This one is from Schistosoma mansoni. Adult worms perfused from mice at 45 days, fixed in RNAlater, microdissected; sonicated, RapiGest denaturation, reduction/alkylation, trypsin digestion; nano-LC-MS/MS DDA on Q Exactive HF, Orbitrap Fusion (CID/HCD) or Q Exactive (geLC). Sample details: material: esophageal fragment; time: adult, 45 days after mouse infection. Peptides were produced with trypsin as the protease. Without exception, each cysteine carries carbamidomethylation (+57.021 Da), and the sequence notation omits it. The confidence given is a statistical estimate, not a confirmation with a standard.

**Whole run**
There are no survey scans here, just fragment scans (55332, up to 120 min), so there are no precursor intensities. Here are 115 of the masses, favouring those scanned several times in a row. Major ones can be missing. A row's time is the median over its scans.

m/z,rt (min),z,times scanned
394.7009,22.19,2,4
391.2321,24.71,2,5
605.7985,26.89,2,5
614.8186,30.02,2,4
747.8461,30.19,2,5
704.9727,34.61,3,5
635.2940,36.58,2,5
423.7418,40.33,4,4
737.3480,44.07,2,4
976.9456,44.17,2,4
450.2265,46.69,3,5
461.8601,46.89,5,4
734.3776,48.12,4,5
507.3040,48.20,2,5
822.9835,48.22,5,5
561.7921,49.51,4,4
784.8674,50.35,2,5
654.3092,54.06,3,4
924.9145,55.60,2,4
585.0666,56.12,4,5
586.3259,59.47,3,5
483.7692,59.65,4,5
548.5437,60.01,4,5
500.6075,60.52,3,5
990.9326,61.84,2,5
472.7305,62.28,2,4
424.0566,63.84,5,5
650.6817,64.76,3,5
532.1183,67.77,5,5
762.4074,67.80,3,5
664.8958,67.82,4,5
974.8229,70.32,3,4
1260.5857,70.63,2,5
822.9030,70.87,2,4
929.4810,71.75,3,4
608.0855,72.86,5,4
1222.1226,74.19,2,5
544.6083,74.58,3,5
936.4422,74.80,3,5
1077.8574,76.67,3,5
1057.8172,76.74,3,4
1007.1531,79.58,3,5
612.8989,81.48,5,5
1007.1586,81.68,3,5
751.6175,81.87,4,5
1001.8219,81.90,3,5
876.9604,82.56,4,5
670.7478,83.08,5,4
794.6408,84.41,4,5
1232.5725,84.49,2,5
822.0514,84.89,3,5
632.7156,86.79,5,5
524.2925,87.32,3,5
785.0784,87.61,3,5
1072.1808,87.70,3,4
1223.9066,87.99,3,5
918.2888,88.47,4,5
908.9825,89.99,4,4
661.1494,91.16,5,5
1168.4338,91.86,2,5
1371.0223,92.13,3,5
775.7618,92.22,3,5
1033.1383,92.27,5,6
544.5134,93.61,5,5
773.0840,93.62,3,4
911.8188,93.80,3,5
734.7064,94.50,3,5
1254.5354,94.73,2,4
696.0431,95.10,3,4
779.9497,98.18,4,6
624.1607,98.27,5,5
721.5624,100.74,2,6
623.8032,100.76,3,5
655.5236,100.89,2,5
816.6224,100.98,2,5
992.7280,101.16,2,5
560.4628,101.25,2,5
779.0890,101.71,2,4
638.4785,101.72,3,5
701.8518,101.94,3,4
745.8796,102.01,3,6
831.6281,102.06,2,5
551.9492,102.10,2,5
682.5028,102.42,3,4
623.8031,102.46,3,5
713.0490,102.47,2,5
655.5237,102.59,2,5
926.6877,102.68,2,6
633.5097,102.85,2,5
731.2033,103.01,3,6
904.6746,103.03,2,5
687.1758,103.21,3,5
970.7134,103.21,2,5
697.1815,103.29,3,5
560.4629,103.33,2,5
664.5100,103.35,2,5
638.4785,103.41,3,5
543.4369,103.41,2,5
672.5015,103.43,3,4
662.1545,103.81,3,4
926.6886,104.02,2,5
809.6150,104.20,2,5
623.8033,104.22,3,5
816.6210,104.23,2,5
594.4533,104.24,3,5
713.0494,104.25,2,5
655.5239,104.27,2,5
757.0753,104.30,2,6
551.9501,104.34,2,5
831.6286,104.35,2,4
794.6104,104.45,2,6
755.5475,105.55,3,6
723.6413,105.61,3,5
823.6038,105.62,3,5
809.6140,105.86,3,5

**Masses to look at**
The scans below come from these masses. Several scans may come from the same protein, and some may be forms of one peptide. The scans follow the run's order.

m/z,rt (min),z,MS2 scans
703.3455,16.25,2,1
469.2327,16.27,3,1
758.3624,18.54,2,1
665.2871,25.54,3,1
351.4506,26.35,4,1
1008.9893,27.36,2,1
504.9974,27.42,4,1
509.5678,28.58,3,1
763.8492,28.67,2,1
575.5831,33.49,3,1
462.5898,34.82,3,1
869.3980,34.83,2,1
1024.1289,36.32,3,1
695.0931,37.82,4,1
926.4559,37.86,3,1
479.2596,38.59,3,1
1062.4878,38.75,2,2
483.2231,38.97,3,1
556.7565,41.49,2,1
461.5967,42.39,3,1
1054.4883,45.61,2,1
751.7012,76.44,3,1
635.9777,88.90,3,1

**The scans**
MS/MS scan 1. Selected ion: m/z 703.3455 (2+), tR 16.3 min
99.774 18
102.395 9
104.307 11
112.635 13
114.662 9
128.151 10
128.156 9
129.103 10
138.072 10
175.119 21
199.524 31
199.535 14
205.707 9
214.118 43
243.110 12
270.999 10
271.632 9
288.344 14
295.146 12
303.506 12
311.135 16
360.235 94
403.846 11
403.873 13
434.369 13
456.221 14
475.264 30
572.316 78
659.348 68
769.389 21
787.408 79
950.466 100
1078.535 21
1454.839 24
Ion assignments:
mz,ion
175.12,y1
360.24,y3
475.26,y4
572.32,y5
659.35,y6
787.41,y7
950.47,y8
1078.54,y9
214.12,b2
456.22,b4
769.39,y7-H2O
311.14,b3-NH3
243.11,internal NQ
First choice: VNNQYQSPN[Deamidated]GKR
Probability: 98%
From: DH domain-containing protein (A0A3Q0KQR6)

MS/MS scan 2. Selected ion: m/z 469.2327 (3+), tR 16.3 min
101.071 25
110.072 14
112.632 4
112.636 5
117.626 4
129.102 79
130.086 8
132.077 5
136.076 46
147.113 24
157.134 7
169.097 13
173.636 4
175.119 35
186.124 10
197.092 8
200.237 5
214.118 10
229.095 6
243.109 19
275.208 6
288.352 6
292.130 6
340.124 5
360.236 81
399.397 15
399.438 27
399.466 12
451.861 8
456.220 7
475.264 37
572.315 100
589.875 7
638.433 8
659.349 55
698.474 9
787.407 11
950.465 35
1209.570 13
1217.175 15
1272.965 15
Same neutral mass as scan 1, in a different charge state and at about the same time. Shared peaks include scan 1's b4, y1, y3, y4, y5, y6, y7 and y8.
Ion assignments:
mz,ion
175.12,y1
360.24,y3
475.26,y4
572.32,y5
659.35,y6
787.41,y7
950.47,y8
214.12,b2
456.22,b4
197.09,b2-NH3
186.12,a2
229.10,internal NN
243.11,internal NQ
292.13,internal QY
101.07,Q immonium
136.08,Y immonium
First choice: VNNQYQSPN[Deamidated]GKR
Probability: 99%
From: DH domain-containing protein (A0A3Q0KQR6)

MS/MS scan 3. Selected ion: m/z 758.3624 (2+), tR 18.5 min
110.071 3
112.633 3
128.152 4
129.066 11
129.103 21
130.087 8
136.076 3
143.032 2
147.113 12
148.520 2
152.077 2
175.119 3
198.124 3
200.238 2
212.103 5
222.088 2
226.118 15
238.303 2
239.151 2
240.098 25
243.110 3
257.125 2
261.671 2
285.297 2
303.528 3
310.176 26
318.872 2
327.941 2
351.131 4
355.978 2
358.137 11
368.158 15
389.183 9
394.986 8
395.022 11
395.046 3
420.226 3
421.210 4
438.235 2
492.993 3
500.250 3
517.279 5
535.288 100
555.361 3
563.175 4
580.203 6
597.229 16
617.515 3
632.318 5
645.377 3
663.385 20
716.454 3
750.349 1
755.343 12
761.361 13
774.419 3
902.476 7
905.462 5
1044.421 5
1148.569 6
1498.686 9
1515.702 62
Ion assignments:
mz,ion
147.11,y1
310.18,y2
438.24,y3
535.29,y4
663.39,y5
1148.57,y9
240.10,b2
368.16,b3
597.23,b5
129.10,y1-H2O
130.09,y1-NH3
420.23,y3-H2O
421.21,y3-NH3
517.28,y4-H2O
774.42,y6-NH3
902.48,y7-NH3
222.09,b2-H2O
351.13,b3-NH3
580.20,b5-NH3
212.10,a2
198.12,internal PQ-CO
226.12,internal PQ
243.11,internal QN
257.13,internal QQ
358.14,internal QND
389.18,internal PQY
500.25,internal DQQK
136.08,Y immonium
First choice: [Gln->pyro-Glu]-QQQNDQQKPQYK
Probability: 99%
From: DH domain-containing protein (A0A3Q0KQR6)

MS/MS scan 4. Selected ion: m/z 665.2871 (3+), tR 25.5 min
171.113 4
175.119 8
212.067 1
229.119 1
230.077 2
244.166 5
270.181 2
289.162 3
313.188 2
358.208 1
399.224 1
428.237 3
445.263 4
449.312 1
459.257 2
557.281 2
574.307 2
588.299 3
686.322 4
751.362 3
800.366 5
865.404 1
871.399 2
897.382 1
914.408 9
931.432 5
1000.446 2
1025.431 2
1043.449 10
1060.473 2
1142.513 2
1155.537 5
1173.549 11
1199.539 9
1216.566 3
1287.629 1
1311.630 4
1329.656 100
Ion assignments:
mz,ion
244.17,y2
358.21,y3
459.26,y4
588.30,y5
751.36,y6
865.40,y7
230.08,b2
212.07,b2-H2O
First choice: NDNSQIDNNNNYETNPK
Probability: 90%
From: DH domain-containing protein (A0A3Q0KQR6)

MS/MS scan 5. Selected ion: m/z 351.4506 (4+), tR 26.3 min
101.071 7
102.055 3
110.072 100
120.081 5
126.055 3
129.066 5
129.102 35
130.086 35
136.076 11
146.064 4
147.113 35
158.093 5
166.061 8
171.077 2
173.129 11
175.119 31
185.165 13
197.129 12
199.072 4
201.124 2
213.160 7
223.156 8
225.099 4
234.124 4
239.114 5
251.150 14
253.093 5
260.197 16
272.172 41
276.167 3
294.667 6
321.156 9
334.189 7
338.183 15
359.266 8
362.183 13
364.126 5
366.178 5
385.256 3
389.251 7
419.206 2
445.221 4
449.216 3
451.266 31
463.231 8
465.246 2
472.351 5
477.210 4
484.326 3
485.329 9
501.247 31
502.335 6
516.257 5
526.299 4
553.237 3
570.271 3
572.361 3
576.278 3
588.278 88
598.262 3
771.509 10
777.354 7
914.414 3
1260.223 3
Ion assignments:
mz,ion
147.11,y1
260.20,y2
359.27,y3
472.35,y4
129.10,y1-H2O
130.09,y1-NH3
362.18,b3-NH3
463.23,b4-NH3
777.35,b7-NH3
914.41,b8-NH3
101.07,a1
366.18,internal DHI
465.25,internal DHIV
110.07,H immonium
First choice: QIHTAQDHIVIK
Probability: 90%
From: DH domain-containing protein (A0A3Q0KQR6)

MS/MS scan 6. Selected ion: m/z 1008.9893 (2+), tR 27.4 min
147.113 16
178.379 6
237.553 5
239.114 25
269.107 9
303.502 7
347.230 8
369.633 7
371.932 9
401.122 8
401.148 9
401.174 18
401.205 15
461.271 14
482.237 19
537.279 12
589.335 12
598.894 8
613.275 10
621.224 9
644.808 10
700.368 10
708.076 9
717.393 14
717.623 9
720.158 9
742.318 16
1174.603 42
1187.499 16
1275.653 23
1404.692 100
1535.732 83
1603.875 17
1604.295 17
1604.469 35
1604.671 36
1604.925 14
Ion assignments:
mz,ion
147.11,y1
347.23,y3
461.27,y4
589.34,y5
717.39,y6
1174.60,y10
1275.65,y11
1404.69,y12
1535.73,y13
482.24,b4
613.28,b5
742.32,b6
1187.50,b10
700.37,y6-NH3
239.11,internal TH
269.11,internal HM
First choice: DKTHMETSEQLQQNSLK
Probability: 99%
From: DH domain-containing protein (A0A3Q0KQR6)

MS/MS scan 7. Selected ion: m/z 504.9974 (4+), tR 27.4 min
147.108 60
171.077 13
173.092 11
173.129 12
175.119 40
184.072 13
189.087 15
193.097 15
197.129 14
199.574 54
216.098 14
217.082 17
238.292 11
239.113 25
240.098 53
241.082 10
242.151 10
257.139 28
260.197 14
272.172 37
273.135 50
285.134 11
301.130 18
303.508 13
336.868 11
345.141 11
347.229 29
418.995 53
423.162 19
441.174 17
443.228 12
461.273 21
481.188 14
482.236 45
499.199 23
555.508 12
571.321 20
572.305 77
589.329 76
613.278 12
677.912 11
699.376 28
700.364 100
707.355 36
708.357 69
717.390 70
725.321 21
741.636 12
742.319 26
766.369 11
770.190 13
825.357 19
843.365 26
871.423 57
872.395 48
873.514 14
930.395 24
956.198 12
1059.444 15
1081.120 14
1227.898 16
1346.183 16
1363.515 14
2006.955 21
The same neutral mass as scan 6, in a different charge state and at about the same time. Recurring here: scan 6's b4, b5, b6, y3, y4, y5 and y6.
Ion assignments:
mz,ion
260.20,y2
347.23,y3
461.27,y4
589.33,y5
717.39,y6
173.09,b3(2+)
482.24,b4
613.28,b5
742.32,b6
843.37,b7
930.40,b8
1059.44,b9
571.32,y5-H2O
572.31,y5-NH3
699.38,y6-H2O
700.36,y6-NH3
825.36,b7-H2O
345.14,internal SEQ
443.23,internal QNSL
499.20,internal THME
First choice: DKTHMETSEQLQQNSLK
Probability: 99%
From: DH domain-containing protein (A0A3Q0KQR6)

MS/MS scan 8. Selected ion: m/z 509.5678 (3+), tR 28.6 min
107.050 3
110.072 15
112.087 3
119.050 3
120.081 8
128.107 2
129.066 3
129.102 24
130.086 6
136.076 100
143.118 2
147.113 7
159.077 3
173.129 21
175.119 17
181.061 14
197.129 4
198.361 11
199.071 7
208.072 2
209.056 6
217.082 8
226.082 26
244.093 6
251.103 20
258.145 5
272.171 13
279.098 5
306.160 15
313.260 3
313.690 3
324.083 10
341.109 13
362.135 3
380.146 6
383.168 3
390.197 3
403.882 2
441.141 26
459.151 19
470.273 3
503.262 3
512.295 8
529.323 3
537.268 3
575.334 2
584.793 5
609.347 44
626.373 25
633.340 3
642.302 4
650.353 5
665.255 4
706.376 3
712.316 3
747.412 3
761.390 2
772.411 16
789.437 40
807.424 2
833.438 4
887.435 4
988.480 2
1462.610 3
Ion assignments:
mz,ion
175.12,y1
272.17,y2
529.32,y4
626.37,y5
313.69,y5(2+)
789.44,y6
503.26,y8(2+)
584.79,y9(2+)
390.20,y9(3+)
642.30,y10(2+)
244.09,b2
512.30,y4-NH3
609.35,y5-NH3
772.41,y6-NH3
887.44,y7-NH3
988.48,y8-NH3
226.08,b2-H2O
341.11,b3-H2O
199.07,internal TD-H2O
217.08,internal TD
251.10,internal DY-CO
279.10,internal DY
362.14,internal DYT-H2O
380.15,internal DYT
112.09,R-NH3 immonium
136.08,Y immonium
First choice: ENDYTDYPTRPR
Probability: 99%
From: a variant or close relative of DH domain-containing protein (A0A3Q0KQR6)

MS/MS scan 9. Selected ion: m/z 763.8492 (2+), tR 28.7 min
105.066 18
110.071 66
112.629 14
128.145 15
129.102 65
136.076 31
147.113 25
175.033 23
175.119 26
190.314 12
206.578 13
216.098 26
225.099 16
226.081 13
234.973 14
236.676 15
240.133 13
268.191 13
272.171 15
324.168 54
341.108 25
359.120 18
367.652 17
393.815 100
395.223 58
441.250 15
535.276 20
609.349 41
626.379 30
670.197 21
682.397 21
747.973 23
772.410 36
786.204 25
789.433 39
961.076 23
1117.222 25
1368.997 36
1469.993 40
The same neutral mass as scan 8, at another charge and at about the same time. Recurring here: that scan's y1, y2, y5 and y6.
Ion assignments:
mz,ion
175.12,y1
272.17,y2
626.38,y5
789.43,y6
395.22,y6(2+)
359.12,b3
609.35,y5-NH3
772.41,y6-NH3
226.08,b2-H2O
341.11,b3-H2O
216.10,a2
136.08,Y immonium
First choice: ENDYTDYPTRPR
Probability: 90%
From: a variant or close relative of DH domain-containing protein (A0A3Q0KQR6)

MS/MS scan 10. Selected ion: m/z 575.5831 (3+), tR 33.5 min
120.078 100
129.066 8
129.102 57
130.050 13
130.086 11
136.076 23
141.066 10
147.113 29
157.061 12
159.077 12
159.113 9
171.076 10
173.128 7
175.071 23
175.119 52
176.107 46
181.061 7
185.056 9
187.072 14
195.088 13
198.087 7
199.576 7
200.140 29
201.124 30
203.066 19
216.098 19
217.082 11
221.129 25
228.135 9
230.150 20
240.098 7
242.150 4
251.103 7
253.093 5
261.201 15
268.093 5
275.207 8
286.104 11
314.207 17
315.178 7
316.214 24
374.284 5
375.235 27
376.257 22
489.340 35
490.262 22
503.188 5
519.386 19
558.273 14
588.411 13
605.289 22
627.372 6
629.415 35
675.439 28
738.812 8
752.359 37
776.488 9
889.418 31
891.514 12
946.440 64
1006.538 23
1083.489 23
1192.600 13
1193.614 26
Ion assignments:
mz,ion
175.12,y1
375.24,y3
490.26,y4
605.29,y5
752.36,y6
889.42,y7
946.44,y8
1083.49,y9
738.81,y12(2+)
221.13,a2
136.08,Y immonium
First choice: FTDYDHGHFDDTVR
Probability: 99%
From: DH domain-containing protein (A0A3Q0KQR6)

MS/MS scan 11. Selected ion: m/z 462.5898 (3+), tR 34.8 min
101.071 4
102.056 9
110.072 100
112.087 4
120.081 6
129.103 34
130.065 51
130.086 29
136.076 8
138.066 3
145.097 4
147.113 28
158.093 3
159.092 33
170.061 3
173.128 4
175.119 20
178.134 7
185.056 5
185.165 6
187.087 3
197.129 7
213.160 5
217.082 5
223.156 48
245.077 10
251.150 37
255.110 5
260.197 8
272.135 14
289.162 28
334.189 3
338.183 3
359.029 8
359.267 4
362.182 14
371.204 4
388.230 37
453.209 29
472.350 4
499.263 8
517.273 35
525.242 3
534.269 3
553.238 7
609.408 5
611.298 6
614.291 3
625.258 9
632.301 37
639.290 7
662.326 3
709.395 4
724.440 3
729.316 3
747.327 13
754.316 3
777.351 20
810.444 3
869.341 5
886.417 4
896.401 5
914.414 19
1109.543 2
Relative to scan 5, the neutral mass is about 17.03 Da lighter. Shared peaks include that scan's y1, y2, y3 and y4.
Ion assignments:
mz,ion
147.11,y1
260.20,y2
359.27,y3
472.35,y4
609.41,y5
724.44,y6
362.18,b3
534.27,b5
662.33,b6
777.35,b7
914.41,b8
129.10,y1-H2O
130.09,y1-NH3
896.40,b8-H2O
1109.54,b10-NH3
197.13,a2
334.19,a3
886.42,a8
101.07,Q immonium
110.07,H immonium
First choice: [Gln->pyro-Glu]-QIHTAQDHIVIK
Probability: 99%
From: DH domain-containing protein (A0A3Q0KQR6)
Further peaks fit a co-eluting peptide: HISDWDDEVNR, charge 3, m/z 462.54; its peaks: y1 175.12, b2 251.15, y2 289.16, b3 338.18, y3 388.23, b4 453.21, y4 517.27, y5 632.30, b5 639.29, y6 747.33, b6 754.32, b7 869.34

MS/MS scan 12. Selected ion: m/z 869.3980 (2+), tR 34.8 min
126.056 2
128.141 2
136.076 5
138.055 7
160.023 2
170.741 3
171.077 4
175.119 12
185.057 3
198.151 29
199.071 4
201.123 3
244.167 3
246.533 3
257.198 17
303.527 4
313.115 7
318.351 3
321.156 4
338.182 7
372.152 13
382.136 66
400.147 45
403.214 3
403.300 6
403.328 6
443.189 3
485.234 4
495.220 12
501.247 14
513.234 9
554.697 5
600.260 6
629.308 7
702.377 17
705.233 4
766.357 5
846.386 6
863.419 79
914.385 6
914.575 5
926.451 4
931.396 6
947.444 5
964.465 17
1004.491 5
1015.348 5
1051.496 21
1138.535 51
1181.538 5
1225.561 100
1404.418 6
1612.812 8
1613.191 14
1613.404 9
Ion assignments:
mz,ion
175.12,y1
338.18,y2
501.25,y3
629.31,y4
766.36,y5
863.42,y6
964.47,y7
1051.50,y8
1138.54,y9
1225.56,y10
199.07,b2
313.12,b3
400.15,b4
513.23,b5
600.26,b6
321.16,y2-NH3
846.39,y6-NH3
947.44,y7-NH3
382.14,b4-H2O
495.22,b5-H2O
171.08,a2
372.15,a4
485.23,a5
201.12,internal SL
136.08,Y immonium
First choice: [Gln->pyro-Glu]-QSNSLSSSTPHQYYR
Probability: 99%
From: DH domain-containing protein (A0A3Q0KQR6)

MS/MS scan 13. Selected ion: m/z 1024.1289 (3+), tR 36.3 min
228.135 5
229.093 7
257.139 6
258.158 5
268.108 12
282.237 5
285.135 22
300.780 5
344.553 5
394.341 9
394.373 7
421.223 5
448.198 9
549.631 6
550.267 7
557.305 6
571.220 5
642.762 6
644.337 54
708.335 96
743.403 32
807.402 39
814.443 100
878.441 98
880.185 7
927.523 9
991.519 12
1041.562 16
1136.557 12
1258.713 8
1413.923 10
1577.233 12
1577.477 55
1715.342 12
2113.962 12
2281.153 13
Ion assignments:
mz,ion
421.22,y3
550.27,y4
708.34,y6
807.40,y7
878.44,y8
991.52,y9
285.14,b2
448.20,b3
258.16,y2-CH4SO
557.31,y5-CH4SO
644.34,y6-CH4SO
743.40,y7-CH4SO
814.44,y8-CH4SO
927.52,y9-CH4SO
1041.56,y10-CH4SO
257.14,a2
228.14,internal NI
229.09,internal NN
First choice: FHYNTTTNNNTSNNNNNNIAVSAEVM[Oxidation]R
Probability: 90%
From: DH domain-containing protein (A0A3Q0KQR6)

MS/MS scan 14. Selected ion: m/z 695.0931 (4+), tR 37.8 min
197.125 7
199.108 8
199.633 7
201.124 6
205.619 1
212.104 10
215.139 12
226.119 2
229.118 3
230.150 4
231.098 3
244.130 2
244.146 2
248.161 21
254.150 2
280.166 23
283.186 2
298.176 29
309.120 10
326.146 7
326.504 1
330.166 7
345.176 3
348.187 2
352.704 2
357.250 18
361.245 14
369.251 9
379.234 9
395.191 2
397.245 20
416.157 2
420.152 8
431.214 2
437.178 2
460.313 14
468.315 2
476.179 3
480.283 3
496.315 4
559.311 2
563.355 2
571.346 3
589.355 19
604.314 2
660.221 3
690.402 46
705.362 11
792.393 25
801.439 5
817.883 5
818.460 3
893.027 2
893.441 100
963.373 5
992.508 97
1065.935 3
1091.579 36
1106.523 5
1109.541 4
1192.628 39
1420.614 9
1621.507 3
Ion assignments:
mz,ion
248.16,y2
361.25,y3
460.31,y4
589.36,y5
690.40,y6
818.46,y7
215.14,b2
431.21,b4
559.31,b5
1106.52,b10
817.88,b14(2+)
230.15,y2-H2O
571.35,y5-H2O
801.44,y7-NH3
298.18,b3-H2O
326.15,internal PNN
330.17,internal TEV
345.18,internal TDK
416.16,internal DHY
First choice: ITTDKTTTEDHYDIPNNQTEVLTK
Probability: 90%
From: DH domain-containing protein (A0A3Q0KQR6)

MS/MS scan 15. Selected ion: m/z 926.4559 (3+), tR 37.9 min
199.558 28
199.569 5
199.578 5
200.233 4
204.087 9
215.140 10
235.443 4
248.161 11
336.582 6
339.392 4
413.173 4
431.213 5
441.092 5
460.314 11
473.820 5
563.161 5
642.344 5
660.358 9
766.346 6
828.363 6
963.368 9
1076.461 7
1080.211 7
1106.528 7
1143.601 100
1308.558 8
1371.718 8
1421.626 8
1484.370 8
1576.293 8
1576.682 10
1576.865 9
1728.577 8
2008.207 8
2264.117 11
The same neutral mass as scan 14, in a different charge state and at about the same time. Shared peaks include that scan's b2, b4, b10, y2 and y4.
Ion assignments:
mz,ion
248.16,y2
460.31,y4
1143.60,y10
1371.72,y12
215.14,b2
431.21,b4
660.36,b6
1106.53,b10
642.34,b6-H2O
First choice: ITTDKTTTEDHYDIPNNQTEVLTK
Probability: 90%
From: DH domain-containing protein (A0A3Q0KQR6)

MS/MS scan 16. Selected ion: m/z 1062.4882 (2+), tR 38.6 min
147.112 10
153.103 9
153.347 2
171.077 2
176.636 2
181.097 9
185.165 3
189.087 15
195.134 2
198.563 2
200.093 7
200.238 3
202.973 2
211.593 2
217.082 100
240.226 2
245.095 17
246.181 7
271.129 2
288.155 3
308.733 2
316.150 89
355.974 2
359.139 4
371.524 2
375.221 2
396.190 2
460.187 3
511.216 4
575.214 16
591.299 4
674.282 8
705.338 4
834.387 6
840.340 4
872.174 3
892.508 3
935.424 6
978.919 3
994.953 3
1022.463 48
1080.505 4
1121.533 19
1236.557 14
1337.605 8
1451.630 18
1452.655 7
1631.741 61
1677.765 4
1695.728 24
Ion assignments:
mz,ion
147.11,y1
246.18,y2
375.22,y3
591.30,y5
705.34,y6
834.39,y7
935.42,y8
1022.46,y9
1121.53,y10
1236.56,y11
1337.61,y12
1451.63,y13
1695.73,y15
217.08,b2
316.15,b3
1631.74,y15-CH4SO
189.09,a2
288.16,a3
245.10,internal PM[Oxidation]
359.14,internal PM[Oxidation]N
460.19,internal PM[Oxidation]NT
575.21,internal PM[Oxidation]NTD
674.28,internal PM[Oxidation]NTDV
First choice: SEVIPM[Oxidation]NTDVSTENTDEVK
Probability: 99%
From: DH domain-containing protein (A0A3Q0KQR6)

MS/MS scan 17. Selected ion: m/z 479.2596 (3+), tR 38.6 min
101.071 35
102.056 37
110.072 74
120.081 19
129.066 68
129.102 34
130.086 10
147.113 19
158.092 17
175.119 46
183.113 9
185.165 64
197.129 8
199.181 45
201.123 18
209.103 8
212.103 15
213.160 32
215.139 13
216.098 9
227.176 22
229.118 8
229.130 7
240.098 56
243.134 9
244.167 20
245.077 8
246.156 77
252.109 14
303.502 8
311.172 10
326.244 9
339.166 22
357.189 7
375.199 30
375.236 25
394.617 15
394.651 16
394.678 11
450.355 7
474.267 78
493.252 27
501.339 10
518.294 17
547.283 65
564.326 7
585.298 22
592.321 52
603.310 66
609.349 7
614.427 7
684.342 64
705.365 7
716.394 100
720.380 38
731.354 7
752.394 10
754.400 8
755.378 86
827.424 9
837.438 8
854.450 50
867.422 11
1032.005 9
Ion assignments:
mz,ion
175.12,y1
246.16,y2
375.20,y3
474.27,y4
603.31,y5
716.39,y6
129.07,b2
493.25,b5
592.32,b6
720.38,b7
158.09,y1-NH3
229.13,y2-NH3
357.19,y3-H2O
585.30,y5-H2O
827.42,y7-NH3
101.07,a2
564.33,a6
201.12,internal EV-CO
215.14,internal LE-CO
229.12,internal EV
243.13,internal LE
252.11,internal HN
102.06,E immonium
110.07,H immonium
First choice: GALHNVQLEVEAR
Probability: 99%
From: Trafficking protein particle complex subunit (G4VMI7)

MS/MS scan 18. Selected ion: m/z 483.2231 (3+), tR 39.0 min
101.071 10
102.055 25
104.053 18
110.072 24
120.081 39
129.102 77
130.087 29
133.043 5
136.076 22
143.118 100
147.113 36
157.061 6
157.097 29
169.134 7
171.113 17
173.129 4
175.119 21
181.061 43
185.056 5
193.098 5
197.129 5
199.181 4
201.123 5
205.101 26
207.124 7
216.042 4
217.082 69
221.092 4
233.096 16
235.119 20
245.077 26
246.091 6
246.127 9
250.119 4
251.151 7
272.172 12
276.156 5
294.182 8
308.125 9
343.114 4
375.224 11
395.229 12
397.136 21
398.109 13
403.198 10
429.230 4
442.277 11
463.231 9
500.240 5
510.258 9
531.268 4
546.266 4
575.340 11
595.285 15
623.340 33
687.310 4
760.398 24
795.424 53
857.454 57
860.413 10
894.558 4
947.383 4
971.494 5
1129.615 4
Ion assignments:
mz,ion
147.11,y1
294.18,y2
395.23,y3
510.26,y4
623.34,y5
760.40,y6
857.45,y7
429.23,y7(2+)
971.49,y8
245.08,b2
129.10,y1-H2O
130.09,y1-NH3
217.08,a2
463.23,internal PHID
102.06,E immonium
104.05,M immonium
110.07,H immonium
120.08,F immonium
First choice: DETMNPHIDTFK
Probability: 99%
From: DH domain-containing protein (A0A3Q0KQR6)

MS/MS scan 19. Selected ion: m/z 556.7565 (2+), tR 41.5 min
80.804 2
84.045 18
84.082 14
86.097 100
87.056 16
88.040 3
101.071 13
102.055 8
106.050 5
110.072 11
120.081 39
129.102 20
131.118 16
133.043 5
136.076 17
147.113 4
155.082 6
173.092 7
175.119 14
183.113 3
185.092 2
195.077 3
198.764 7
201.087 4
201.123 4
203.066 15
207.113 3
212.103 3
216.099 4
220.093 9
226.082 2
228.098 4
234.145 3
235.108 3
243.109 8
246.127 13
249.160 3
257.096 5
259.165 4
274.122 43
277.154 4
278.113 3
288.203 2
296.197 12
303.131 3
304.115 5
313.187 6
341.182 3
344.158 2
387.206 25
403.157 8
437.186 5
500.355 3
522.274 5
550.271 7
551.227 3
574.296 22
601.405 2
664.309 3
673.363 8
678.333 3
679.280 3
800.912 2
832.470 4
Ion assignments:
mz,ion
106.05,y1
220.09,y2
274.12,b2
387.21,b3
550.27,b4
664.31,b5
88.04,y1-H2O
203.07,y2-NH3
303.13,y3-H2O
304.12,y3-NH3
246.13,a2
522.27,a4
216.10,internal TN
243.11,internal NQ
249.16,internal LY-CO
277.15,internal LY
278.11,internal YN
344.16,internal NQT
437.19,internal CLY
551.23,internal CLYN
84.05,Q-NH3 immonium
86.10,L/I immonium
87.06,N immonium
101.07,Q immonium
133.04,C(cam) immonium
136.08,Y immonium
First choice: ICLYNQTNS
Probability: 99%
From: DH domain-containing protein (A0A3Q0KQR6)

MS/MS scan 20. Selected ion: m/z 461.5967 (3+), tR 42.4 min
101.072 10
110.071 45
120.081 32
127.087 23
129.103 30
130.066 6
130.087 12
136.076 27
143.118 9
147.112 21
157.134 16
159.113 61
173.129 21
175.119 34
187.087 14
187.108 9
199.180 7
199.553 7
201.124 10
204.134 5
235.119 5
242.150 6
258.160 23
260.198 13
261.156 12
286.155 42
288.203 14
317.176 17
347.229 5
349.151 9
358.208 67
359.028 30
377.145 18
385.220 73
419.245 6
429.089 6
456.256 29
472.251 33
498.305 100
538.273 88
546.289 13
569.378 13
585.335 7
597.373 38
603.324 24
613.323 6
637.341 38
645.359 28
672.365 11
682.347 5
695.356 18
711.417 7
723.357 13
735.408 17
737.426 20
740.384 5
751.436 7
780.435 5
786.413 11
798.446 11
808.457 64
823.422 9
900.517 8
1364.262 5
Ion assignments:
mz,ion
147.11,y1
204.13,y2
261.16,y3
358.21,y4
472.25,y5
585.34,y6
672.37,y7
786.41,y8
385.22,b3
498.31,b4
597.37,b5
711.42,b6
798.45,b7
129.10,y1-H2O
130.09,y1-NH3
187.11,y2-NH3
127.09,b2-NH3(2+)
780.44,b7-H2O
569.38,a5
First choice: RLDLVNSINPGGK
Probability: 99%
From: DH domain-containing protein (A0A3Q0KQR6)

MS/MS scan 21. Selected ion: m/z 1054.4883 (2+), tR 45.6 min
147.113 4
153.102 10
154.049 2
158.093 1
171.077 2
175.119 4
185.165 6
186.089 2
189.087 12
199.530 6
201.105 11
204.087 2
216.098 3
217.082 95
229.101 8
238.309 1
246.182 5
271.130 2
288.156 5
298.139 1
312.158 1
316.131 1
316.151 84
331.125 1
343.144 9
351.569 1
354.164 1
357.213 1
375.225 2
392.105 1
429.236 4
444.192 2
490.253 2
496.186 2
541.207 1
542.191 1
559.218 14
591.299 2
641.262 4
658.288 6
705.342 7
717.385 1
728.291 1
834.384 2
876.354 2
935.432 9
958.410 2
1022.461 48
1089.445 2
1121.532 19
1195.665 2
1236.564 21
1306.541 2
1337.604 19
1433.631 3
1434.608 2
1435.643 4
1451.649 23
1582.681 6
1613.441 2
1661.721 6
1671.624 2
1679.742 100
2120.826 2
Against scan 16, the neutral mass is about 16.00 Da lighter. The peaks in common include that scan's y6, y7, y8, y9, y10, y11, y12 and y13. Moved by the same mass: that scan's y15 to 1679.74.
Ion assignments:
mz,ion
147.11,y1
246.18,y2
375.23,y3
490.25,y4
591.30,y5
705.34,y6
834.38,y7
935.43,y8
1022.46,y9
1121.53,y10
1236.56,y11
1337.60,y12
1451.65,y13
1582.68,y14
1679.74,y15
217.08,b2
316.15,b3
429.24,b4
357.21,y3-H2O
1433.63,y13-H2O
1434.61,y13-NH3
1661.72,y15-H2O
298.14,b3-H2O
189.09,a2
288.16,a3
201.11,internal PM-CO
216.10,internal NT
229.10,internal PM
331.13,internal NTD
343.14,internal PMN
444.19,internal PMNT
559.22,internal PMNTD
658.29,internal PMNTDV
First choice: SEVIPMNTDVSTENTDEVK
Probability: 99%
From: DH domain-containing protein (A0A3Q0KQR6)

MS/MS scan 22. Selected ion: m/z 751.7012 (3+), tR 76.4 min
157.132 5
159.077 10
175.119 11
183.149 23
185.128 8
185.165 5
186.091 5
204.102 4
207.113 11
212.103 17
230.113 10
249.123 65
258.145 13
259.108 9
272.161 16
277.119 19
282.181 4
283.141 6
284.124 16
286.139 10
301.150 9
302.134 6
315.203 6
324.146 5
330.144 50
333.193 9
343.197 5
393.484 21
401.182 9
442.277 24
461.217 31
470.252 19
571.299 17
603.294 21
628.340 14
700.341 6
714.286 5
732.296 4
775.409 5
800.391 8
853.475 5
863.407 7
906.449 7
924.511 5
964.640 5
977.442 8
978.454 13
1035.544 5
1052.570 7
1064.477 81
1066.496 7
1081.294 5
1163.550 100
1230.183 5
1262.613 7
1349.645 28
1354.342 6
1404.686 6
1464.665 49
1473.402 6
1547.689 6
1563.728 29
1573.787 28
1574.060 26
Ion assignments:
mz,ion
333.19,y2
470.25,y3
571.30,y4
700.34,y5
863.41,y6
977.44,y7
1064.48,y8
1163.55,y9
1262.61,y10
1349.65,y11
1464.67,y12
1563.73,y13
277.12,b2
259.11,b2-H2O
330.14,b3-H2O
401.18,b4-H2O
249.12,a2
157.13,internal AI-CO
159.08,internal AS
185.13,internal AI
212.10,internal AAS-H2O
230.11,internal AAS
272.16,internal SAI
283.14,internal VSN-H2O
284.12,internal VDS-H2O
301.15,internal VSN
302.13,internal VDS
324.15,internal HW
343.20,internal ASAI
First choice: EFAASAIVDSVVSNYETHWK
Probability: 99%
From: DH domain-containing protein (A0A3Q0KQR6)

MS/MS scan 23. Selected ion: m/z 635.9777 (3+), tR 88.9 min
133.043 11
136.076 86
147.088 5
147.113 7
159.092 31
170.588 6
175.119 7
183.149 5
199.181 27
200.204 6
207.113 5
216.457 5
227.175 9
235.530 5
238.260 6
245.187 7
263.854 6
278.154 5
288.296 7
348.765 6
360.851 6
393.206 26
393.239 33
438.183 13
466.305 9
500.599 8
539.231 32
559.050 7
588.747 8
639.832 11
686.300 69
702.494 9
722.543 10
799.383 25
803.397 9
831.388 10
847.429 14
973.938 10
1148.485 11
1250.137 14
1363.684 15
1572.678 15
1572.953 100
Ion assignments:
mz,ion
147.11,y1
278.15,y2
438.18,y3
539.23,y4
686.30,y5
799.38,y6
227.18,b2
199.18,a2
133.04,C(cam) immonium
136.08,Y immonium
First choice: LLIDCLSEYLFTCMK
Probability: 99%
From: DH domain-containing protein (A0A3Q0KQR6)

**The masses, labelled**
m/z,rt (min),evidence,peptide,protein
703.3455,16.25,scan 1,VNNQYQSPN[Deamidated]GKR,DH domain-containing protein (A0A3Q0KQR6)
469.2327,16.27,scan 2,VNNQYQSPN[Deamidated]GKR,DH domain-containing protein (A0A3Q0KQR6)
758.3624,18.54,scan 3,[Gln->pyro-Glu]-QQQNDQQKPQYK,DH domain-containing protein (A0A3Q0KQR6)
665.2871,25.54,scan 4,NDNSQIDNNNNYETNPK,DH domain-containing protein (A0A3Q0KQR6)
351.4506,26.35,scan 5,QIHTAQDHIVIK,DH domain-containing protein (A0A3Q0KQR6)
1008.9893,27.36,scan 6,DKTHMETSEQLQQNSLK,DH domain-containing protein (A0A3Q0KQR6)
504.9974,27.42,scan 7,DKTHMETSEQLQQNSLK,DH domain-containing protein (A0A3Q0KQR6)
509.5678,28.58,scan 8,ENDYTDYPTRPR,a variant or close relative of DH domain-containing protein (A0A3Q0KQR6)
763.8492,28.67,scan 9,ENDYTDYPTRPR,a variant or close relative of DH domain-containing protein (A0A3Q0KQR6)
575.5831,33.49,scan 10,FTDYDHGHFDDTVR,DH domain-containing protein (A0A3Q0KQR6)
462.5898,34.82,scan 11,[Gln->pyro-Glu]-QIHTAQDHIVIK,DH domain-containing protein (A0A3Q0KQR6)
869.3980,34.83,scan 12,[Gln->pyro-Glu]-QSNSLSSSTPHQYYR,DH domain-containing protein (A0A3Q0KQR6)
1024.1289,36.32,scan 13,FHYNTTTNNNTSNNNNNNIAVSAEVM[Oxidation]R,DH domain-containing protein (A0A3Q0KQR6)
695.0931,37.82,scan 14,ITTDKTTTEDHYDIPNNQTEVLTK,DH domain-containing protein (A0A3Q0KQR6)
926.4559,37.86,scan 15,ITTDKTTTEDHYDIPNNQTEVLTK,DH domain-containing protein (A0A3Q0KQR6)
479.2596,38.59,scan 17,GALHNVQLEVEAR,Trafficking protein particle complex subunit (G4VMI7)
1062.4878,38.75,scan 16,SEVIPM[Oxidation]NTDVSTENTDEVK,DH domain-containing protein (A0A3Q0KQR6)
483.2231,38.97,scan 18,DETMNPHIDTFK,DH domain-containing protein (A0A3Q0KQR6)
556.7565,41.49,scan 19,ICLYNQTNS,DH domain-containing protein (A0A3Q0KQR6)
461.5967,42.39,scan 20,RLDLVNSINPGGK,DH domain-containing protein (A0A3Q0KQR6)
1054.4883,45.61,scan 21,SEVIPMNTDVSTENTDEVK,DH domain-containing protein (A0A3Q0KQR6)
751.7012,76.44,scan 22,EFAASAIVDSVVSNYETHWK,DH domain-containing protein (A0A3Q0KQR6)
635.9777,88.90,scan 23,LLIDCLSEYLFTCMK,DH domain-containing protein (A0A3Q0KQR6)

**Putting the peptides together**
- Scans 1, 2, 3, 4, 5, 6, 7, 8, 9, 10, 11, 12, 13, 14, 15, 16, 18, 19, 20, 21, 22 and 23: 16 peptides of DH domain-containing protein (A0A3Q0KQR6) or of its close relatives.